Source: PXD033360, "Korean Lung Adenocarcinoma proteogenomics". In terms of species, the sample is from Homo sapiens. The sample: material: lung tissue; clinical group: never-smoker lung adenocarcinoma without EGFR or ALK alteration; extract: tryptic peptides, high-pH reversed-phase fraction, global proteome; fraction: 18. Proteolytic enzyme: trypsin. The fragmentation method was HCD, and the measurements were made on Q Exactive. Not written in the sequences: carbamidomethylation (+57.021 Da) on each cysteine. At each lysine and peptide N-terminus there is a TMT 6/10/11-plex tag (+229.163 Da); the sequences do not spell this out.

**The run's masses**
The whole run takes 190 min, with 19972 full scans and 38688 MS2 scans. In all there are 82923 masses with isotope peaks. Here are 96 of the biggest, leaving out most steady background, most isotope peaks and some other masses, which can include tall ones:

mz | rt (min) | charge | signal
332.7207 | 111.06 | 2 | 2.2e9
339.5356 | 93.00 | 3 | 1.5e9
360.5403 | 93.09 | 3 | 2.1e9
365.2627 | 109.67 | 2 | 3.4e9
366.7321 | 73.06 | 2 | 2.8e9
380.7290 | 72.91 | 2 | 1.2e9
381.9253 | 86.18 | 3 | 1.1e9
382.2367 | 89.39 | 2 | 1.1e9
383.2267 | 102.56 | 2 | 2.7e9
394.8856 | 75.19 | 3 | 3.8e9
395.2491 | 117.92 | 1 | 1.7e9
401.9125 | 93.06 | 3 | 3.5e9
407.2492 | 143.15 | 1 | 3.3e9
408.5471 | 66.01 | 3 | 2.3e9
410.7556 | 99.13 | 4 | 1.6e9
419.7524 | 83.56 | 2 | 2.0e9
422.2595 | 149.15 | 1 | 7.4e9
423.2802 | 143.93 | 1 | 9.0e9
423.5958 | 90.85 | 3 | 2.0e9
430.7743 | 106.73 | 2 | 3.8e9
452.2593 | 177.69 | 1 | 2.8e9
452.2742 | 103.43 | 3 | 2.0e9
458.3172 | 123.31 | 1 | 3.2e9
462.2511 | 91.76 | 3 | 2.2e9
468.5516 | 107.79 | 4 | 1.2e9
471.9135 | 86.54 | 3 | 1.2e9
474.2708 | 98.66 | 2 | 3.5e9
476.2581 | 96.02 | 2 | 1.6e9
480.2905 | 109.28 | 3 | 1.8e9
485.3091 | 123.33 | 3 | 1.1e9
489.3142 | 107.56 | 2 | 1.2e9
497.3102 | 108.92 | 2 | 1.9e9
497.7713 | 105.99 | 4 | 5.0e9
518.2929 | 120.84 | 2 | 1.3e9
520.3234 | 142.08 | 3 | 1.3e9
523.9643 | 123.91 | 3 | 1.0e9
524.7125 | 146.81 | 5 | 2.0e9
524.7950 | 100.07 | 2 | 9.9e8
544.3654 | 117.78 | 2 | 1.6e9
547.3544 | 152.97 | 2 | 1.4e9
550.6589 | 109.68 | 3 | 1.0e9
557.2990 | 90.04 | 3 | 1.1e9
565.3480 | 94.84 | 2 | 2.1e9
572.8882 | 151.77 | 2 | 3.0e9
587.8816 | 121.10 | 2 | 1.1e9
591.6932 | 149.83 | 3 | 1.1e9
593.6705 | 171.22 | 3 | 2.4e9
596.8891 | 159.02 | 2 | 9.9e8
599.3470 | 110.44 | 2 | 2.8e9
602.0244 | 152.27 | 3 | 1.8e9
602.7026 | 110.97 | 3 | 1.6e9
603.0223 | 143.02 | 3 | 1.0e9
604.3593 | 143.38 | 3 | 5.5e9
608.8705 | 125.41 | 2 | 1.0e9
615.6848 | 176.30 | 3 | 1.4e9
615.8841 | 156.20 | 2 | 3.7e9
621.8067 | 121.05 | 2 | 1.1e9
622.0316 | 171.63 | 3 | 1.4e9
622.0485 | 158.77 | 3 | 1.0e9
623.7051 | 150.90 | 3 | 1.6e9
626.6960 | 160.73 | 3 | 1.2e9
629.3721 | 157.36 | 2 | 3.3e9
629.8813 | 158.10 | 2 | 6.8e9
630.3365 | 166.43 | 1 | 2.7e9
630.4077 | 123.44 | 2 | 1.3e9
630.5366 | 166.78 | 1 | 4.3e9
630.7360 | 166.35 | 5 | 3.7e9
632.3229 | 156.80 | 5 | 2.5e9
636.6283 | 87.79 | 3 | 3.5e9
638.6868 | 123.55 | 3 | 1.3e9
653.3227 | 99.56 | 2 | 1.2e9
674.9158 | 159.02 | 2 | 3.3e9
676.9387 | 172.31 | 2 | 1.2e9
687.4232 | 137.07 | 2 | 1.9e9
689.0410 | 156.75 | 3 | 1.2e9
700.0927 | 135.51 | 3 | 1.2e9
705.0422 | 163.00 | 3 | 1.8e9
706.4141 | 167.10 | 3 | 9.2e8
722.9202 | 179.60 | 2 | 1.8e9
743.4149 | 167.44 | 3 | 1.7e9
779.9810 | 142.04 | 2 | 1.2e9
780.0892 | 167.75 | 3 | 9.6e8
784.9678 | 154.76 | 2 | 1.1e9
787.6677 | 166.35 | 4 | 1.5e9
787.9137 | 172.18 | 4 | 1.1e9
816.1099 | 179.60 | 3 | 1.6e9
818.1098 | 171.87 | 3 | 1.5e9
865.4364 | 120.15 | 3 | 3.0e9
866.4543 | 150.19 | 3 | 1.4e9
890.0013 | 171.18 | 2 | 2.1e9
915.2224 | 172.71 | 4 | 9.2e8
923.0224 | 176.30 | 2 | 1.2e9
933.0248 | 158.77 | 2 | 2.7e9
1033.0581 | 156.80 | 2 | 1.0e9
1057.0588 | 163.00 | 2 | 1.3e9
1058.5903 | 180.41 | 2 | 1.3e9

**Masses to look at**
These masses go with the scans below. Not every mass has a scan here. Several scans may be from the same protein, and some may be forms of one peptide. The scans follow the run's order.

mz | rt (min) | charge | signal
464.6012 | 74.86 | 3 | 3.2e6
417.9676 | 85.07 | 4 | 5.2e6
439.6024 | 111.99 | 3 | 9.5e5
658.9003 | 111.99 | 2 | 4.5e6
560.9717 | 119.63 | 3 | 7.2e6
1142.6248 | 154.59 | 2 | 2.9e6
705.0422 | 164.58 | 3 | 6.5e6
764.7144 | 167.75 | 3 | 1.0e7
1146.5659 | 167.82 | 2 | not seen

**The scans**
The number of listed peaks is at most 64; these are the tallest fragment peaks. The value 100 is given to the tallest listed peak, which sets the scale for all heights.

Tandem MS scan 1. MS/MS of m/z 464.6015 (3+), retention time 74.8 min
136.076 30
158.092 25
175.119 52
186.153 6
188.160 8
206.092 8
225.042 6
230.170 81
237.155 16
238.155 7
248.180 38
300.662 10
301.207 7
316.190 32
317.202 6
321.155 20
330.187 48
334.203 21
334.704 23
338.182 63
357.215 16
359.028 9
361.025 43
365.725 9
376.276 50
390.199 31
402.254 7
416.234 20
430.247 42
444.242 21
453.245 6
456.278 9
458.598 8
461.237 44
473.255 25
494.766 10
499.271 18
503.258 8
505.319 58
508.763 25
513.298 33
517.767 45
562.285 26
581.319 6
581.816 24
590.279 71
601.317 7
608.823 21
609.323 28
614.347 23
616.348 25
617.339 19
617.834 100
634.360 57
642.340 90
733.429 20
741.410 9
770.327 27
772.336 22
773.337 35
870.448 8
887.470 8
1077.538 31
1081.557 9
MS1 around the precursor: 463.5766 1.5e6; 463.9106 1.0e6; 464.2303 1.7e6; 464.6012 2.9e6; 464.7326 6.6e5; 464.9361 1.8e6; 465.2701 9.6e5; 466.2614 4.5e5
Peak labels:
- 376.28: y1 +K
- 505.32: y2 +E
- 634.36: y3 +E
- 733.43: y4 +V
- 317.20: b1 +S
- 237.16: b2++ +R
- 330.19: b4++ +GE
- 887.47: b6 +VE
- 444.24: b6++
- 508.76: b7++ +E
- 616.35: y3-H2O
- 617.34: y3-NH3
- 456.28: b2-NH3
- 513.30: b3-NH3
- 642.34: b4-NH3
- 741.41: b5-NH3
- 870.45: b6-NH3
- 458.60: precursor-H2O+++
- 230.17: tag ion
Sequence: SRGEVEEK
Conf.: firm, 99%
From: Pre-mRNA-splicing factor 38B (PRPF38B, Q5VTL8)

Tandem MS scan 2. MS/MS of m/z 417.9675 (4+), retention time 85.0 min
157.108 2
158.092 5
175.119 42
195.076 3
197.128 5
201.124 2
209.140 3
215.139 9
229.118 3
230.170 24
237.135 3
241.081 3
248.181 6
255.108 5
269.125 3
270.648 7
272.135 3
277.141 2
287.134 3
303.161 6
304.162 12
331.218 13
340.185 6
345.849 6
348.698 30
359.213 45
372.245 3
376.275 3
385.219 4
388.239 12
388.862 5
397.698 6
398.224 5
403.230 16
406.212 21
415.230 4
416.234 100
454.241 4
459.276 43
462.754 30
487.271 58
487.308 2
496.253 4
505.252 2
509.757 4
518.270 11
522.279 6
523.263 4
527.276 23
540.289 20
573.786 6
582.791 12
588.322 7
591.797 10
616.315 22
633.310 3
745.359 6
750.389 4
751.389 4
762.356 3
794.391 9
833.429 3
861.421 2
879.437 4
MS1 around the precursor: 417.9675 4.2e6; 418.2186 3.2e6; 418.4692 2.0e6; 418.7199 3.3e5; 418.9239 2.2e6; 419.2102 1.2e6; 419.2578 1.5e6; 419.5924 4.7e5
Peak labels:
- 175.12: y1 +R
- 304.16: y2 +E
- 403.23: y3 +V
- 540.29: y4 +H
- 270.65: y4++
- 348.70: y5++ +R
- 406.21: y6++ +D
- 462.75: y7++ +I
- 527.28: y8++ +E
- 591.80: y9++ +E
- 359.21: b1 +E
- 416.23: b2 +G
- 487.27: b3 +A
- 616.32: b4 +E
- 745.36: b5 +E
- 157.11: y1-H2O
- 158.09: y1-NH3
- 287.13: y2-NH3
- 385.22: y3-H2O
- 522.28: y4-H2O
- 523.26: y4-NH3
- 340.19: y5-NH3++
- 794.39: y6-NH3
- 397.70: y6-NH3++
- 454.24: y7-NH3++
- 518.27: y8-H2O++
- 582.79: y9-H2O++
- 398.22: b2-H2O
- 331.22: a1
- 388.24: a2
- 459.28: a3
- 588.32: a4
- 201.12: ID-CO internal
- 209.14: HV-CO internal
- 229.12: ID internal
- 237.14: HV internal
- 272.14: DR internal
- 230.17: tag ion
Sequence: EGAEEIDRHVER
Conf.: firm, 99%
From: Pre-mRNA-splicing factor 38B (PRPF38B, Q5VTL8)

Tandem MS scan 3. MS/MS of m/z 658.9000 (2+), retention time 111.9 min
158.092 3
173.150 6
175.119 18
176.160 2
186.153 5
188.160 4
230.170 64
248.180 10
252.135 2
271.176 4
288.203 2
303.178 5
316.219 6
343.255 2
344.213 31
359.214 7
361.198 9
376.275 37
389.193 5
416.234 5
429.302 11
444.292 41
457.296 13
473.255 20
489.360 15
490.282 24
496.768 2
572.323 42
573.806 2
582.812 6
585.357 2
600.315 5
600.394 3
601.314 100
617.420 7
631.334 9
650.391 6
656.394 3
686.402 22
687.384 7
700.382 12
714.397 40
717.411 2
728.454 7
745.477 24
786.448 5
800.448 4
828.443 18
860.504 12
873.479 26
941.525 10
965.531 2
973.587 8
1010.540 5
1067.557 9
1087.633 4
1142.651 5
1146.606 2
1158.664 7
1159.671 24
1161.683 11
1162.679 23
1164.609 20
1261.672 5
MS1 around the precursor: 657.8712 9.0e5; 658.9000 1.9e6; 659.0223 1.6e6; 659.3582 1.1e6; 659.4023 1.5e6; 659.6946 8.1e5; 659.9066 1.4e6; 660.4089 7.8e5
Peak labels:
- 376.28: y1 +K
- 489.36: y2 +I
- 617.42: y3 +Q
- 745.48: y4 +Q
- 860.50: y5 +D
- 973.59: y6 +I
- 344.21: b1 +N
- 457.30: b2 +I
- 572.32: b3 +D
- 700.38: b4 +Q
- 828.44: b5 +Q
- 941.53: b6 +I
- 600.39: y3-NH3
- 728.45: y4-NH3
- 316.22: a1
- 429.30: a2
- 800.45: a5
- 650.39: precursor-NH3++
- 230.17: tag ion
Sequence: NIDQQIK
Conf.: firm, 99%
From: Pre-mRNA-splicing factor 38B (PRPF38B, Q5VTL8)
Looks chimeric with: EGGQLPPGHSVQDGVLR, charge 3, m/z 659.02; its peaks: y1 175.12, y2 288.20, b2 416.23, y4 444.29, b3 473.26, b4 601.31, b5 714.40, y7 786.45, y8 873.48, b8 965.53, y9 1010.54, y10 1067.56, y11 1164.61, y12 1261.67

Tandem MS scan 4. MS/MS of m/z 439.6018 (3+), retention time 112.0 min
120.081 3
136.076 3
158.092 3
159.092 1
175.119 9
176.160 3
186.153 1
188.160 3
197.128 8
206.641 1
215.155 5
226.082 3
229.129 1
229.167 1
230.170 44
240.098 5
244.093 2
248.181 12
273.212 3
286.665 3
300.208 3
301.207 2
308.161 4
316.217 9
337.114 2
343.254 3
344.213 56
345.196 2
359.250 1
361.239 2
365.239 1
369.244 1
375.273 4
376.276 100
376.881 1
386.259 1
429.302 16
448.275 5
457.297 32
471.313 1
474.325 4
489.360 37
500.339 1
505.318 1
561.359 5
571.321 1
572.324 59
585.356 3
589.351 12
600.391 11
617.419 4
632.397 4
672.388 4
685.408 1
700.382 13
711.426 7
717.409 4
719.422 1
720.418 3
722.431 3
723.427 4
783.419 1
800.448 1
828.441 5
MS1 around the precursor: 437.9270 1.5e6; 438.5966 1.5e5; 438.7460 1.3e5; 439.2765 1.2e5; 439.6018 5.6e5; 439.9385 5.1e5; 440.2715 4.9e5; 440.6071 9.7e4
Same neutral mass as scan 3, in a different charge state and at about the same time. Recurring here: scan 3's b1, b2, b3, b4, b5, y1, y2 and y3.
Peak labels:
- 376.28: y1 +K
- 489.36: y2 +I
- 617.42: y3 +Q
- 344.21: b1 +N
- 457.30: b2 +I
- 572.32: b3 +D
- 700.38: b4 +Q
- 828.44: b5 +Q
- 359.25: y1-NH3
- 600.39: y3-NH3
- 316.22: a1
- 429.30: a2
- 672.39: a4
- 800.45: a5
- 244.09: DQ internal
- 230.17: tag ion
Sequence: NIDQQIK
Conf.: firm, 99%
From: Pre-mRNA-splicing factor 38B (PRPF38B, Q5VTL8)

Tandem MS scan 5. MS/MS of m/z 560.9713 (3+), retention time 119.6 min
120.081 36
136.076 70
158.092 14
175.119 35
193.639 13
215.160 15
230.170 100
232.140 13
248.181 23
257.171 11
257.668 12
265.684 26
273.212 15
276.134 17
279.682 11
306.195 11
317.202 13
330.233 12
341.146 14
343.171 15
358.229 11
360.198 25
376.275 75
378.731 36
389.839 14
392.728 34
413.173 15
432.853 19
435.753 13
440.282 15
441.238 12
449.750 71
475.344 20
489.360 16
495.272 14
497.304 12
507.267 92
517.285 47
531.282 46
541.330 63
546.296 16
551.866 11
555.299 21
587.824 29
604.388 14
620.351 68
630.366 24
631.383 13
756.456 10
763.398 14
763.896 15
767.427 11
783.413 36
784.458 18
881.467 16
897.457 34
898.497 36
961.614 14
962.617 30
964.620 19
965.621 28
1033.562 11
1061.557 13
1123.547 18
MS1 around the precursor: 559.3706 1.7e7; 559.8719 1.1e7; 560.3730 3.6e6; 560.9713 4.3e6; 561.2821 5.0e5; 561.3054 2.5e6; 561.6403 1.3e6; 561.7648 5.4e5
Peak labels:
- 175.12: y1 +R
- 232.14: y2 +G
- 360.20: y3 +Q
- 507.27: y4 +F
- 620.35: y5 +L
- 783.41: y6 +Y
- 897.46: y7 +N
- 1123.55: y9 +PE
- 193.64: b1++ +R
- 279.68: b3++ +AT
- 784.46: b5 +PE
- 392.73: b5++
- 898.50: b6 +N
- 449.75: b6++
- 1061.56: b7 +Y
- 531.28: b7++
- 587.82: b8++ +L
- 158.09: y1-NH3
- 343.17: y3-NH3
- 440.28: b2-NH3
- 541.33: b3-NH3
- 767.43: b5-NH3
- 881.47: b6-NH3
- 441.24: b6-NH3++
- 756.46: a5
- 1033.56: a7
- 555.30: precursor-NH3+++
- 276.13: FQ internal
- 341.15: PEN internal
- 120.08: imm. F
- 136.08: imm. Y
- 230.17: tag ion
Sequence: RATPENYLFQGR
Conf.: firm, 99%
From: HLA class II histocompatibility antigen, DP beta 1 chain (HLA-DPB1, P04440)

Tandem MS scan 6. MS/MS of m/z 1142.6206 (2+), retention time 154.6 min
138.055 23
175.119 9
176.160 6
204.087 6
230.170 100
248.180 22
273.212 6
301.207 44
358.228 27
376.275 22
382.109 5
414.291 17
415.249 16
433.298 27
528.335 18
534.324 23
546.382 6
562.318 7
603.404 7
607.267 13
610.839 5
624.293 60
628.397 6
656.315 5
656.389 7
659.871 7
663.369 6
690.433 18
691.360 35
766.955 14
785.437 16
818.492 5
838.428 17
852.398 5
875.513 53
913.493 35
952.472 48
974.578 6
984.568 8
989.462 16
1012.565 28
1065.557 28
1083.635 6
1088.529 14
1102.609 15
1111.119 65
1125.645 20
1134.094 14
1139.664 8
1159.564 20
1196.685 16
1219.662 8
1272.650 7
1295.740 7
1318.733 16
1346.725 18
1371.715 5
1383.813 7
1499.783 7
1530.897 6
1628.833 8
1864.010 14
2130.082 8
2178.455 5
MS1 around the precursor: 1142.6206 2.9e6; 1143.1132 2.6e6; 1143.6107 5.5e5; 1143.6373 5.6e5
Peak labels:
- 175.12: y1 +R
- 624.29: y5
- 852.40: y7 +ID
- 989.46: y8 +H
- 1088.53: y9 +V
- 1159.56: y10 +A
- 1272.65: y11 +I
- 1371.72: y12 +V
- 1499.78: y13 +Q
- 1628.83: y14 +E
- 301.21: b1 +A
- 414.29: b2 +L
- 528.34: b3 +N
- 656.39: b4 +Q
- 785.44: b5 +E
- 913.49: b6 +Q
- 1012.57: b7 +V
- 1125.65: b8 +I
- 1196.69: b9 +A
- 1295.74: b10 +V
- 607.27: y5-NH3
- 273.21: a1
- 628.40: a4
- 984.57: a7
- 1134.09: precursor-NH3++
- 230.17: tag ion
Sequence: ALNQEQVIAVHIDNGFMR
Conf.: good, 90%
From: GMP synthase [glutamine-hydrolyzing] (GMPS, P49915)

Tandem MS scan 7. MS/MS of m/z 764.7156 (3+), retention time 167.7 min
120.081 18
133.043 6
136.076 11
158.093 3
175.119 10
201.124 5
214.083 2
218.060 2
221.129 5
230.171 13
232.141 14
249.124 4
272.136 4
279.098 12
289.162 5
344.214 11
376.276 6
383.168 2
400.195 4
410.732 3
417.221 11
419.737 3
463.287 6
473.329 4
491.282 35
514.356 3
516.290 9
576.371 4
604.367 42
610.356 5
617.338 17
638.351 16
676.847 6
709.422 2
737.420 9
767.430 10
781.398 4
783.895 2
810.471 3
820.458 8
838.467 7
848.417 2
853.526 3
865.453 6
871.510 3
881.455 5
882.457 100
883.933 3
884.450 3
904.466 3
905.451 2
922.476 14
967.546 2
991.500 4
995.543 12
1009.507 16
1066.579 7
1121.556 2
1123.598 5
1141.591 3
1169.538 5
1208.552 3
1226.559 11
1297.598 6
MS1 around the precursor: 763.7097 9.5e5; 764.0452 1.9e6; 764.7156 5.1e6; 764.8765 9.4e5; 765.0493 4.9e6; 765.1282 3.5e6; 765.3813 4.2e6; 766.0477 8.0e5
Peak labels:
- 175.12: y1 +R
- 289.16: y2 +N
- 417.22: y3 +Q
- 516.29: y4 +V
- 617.34: y5 +T
- 865.45: y7 +TF
- 922.48: y8 +G
- 1009.51: y9 +S
- 1169.54: y10 +C
- 1226.56: y11 +G
- 1297.60: y12 +A
- 344.21: b1 +N
- 491.28: b2 +F
- 604.37: b3 +L
- 767.43: b4 +Y
- 882.46: b5 +D
- 995.54: b6 +I
- 1066.58: b7 +A
- 1123.60: b8 +G
- 158.09: y1-NH3
- 272.14: y2-NH3
- 400.20: y3-NH3
- 904.47: y8-H2O
- 905.45: y8-NH3
- 991.50: y9-H2O
- 1208.55: y11-H2O
- 463.29: a2
- 576.37: a3
- 967.55: a6
- 201.12: TV internal
- 218.06: GC internal
- 221.13: TF-CO internal
- 249.12: TF internal
- 279.10: YD internal
- 120.08: imm. F
- 133.04: imm. C(cam)
- 136.08: imm. Y
- 230.17: tag ion
Sequence: NFLYDIAGCSGTFTVQNR
Conf.: firm, 99%
From: GMP synthase [glutamine-hydrolyzing] (GMPS, P49915)

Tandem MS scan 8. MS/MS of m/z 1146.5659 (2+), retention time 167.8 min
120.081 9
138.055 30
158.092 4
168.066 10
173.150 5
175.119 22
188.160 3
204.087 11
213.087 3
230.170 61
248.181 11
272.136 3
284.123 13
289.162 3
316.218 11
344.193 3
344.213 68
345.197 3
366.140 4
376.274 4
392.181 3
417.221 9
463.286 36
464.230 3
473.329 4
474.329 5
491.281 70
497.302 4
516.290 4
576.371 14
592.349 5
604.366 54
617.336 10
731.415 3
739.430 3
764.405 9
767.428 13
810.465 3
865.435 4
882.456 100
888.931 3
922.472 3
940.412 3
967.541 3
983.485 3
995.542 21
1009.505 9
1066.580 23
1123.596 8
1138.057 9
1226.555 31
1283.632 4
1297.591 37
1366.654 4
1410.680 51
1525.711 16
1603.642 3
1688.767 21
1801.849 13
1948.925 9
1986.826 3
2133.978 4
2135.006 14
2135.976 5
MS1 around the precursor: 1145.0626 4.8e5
Same neutral mass as scan 7, in a different charge state and at about the same time. The peaks in common include scan 7's y2, y3, y4, y5, y8, y9, y11 and y12.
Peak labels:
- 175.12: y1 +R
- 289.16: y2 +N
- 417.22: y3 +Q
- 516.29: y4 +V
- 617.34: y5 +T
- 764.41: y6 +F
- 922.47: y8 +GT
- 1009.51: y9 +S
- 1226.56: y11 +GC
- 1297.59: y12 +A
- 1410.68: y13 +I
- 1525.71: y14 +D
- 1688.77: y15 +Y
- 1801.85: y16 +L
- 1948.93: y17 +F
- 344.21: b1 +N
- 491.28: b2 +F
- 604.37: b3 +L
- 767.43: b4 +Y
- 882.46: b5 +D
- 995.54: b6 +I
- 1066.58: b7 +A
- 1123.60: b8 +G
- 1283.63: b9 +C
- 158.09: y1-NH3
- 272.14: y2-NH3
- 865.44: b5-NH3
- 316.22: a1
- 463.29: a2
- 576.37: a3
- 739.43: a4
- 967.54: a6
- 1138.06: precursor-NH3++
- 392.18: LYD internal
- 120.08: imm. F
- 230.17: tag ion
Sequence: NFLYDIAGCSGTFTVQNR
Conf.: firm, 99%
From: GMP synthase [glutamine-hydrolyzing] (GMPS, P49915)

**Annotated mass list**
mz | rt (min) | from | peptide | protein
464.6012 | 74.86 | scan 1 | SRGEVEEK | PRPF38B
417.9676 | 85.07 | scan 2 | EGAEEIDRHVER | PRPF38B
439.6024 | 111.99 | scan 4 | NIDQQIK | PRPF38B
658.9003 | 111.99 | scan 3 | NIDQQIK | PRPF38B
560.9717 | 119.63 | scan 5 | RATPENYLFQGR | HLA-DPB1
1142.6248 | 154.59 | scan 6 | ALNQEQVIAVHIDNGFMR | GMPS
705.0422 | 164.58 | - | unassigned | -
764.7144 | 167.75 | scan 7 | NFLYDIAGCSGTFTVQNR | GMPS
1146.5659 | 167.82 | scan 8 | NFLYDIAGCSGTFTVQNR | GMPS

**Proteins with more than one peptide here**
- Scans 1, 2, 3 and 4: 3 peptides of Pre-mRNA-splicing factor 38B (PRPF38B, Q5VTL8). These scans cover residues 228-234, 246-257 and 394-401 of its 546 residues.
- Scans 6, 7 and 8: 2 peptides of GMP synthase [glutamine-hydrolyzing] (GMPS, P49915). These scans cover residues 205-222 and 259-276 of its 693 residues.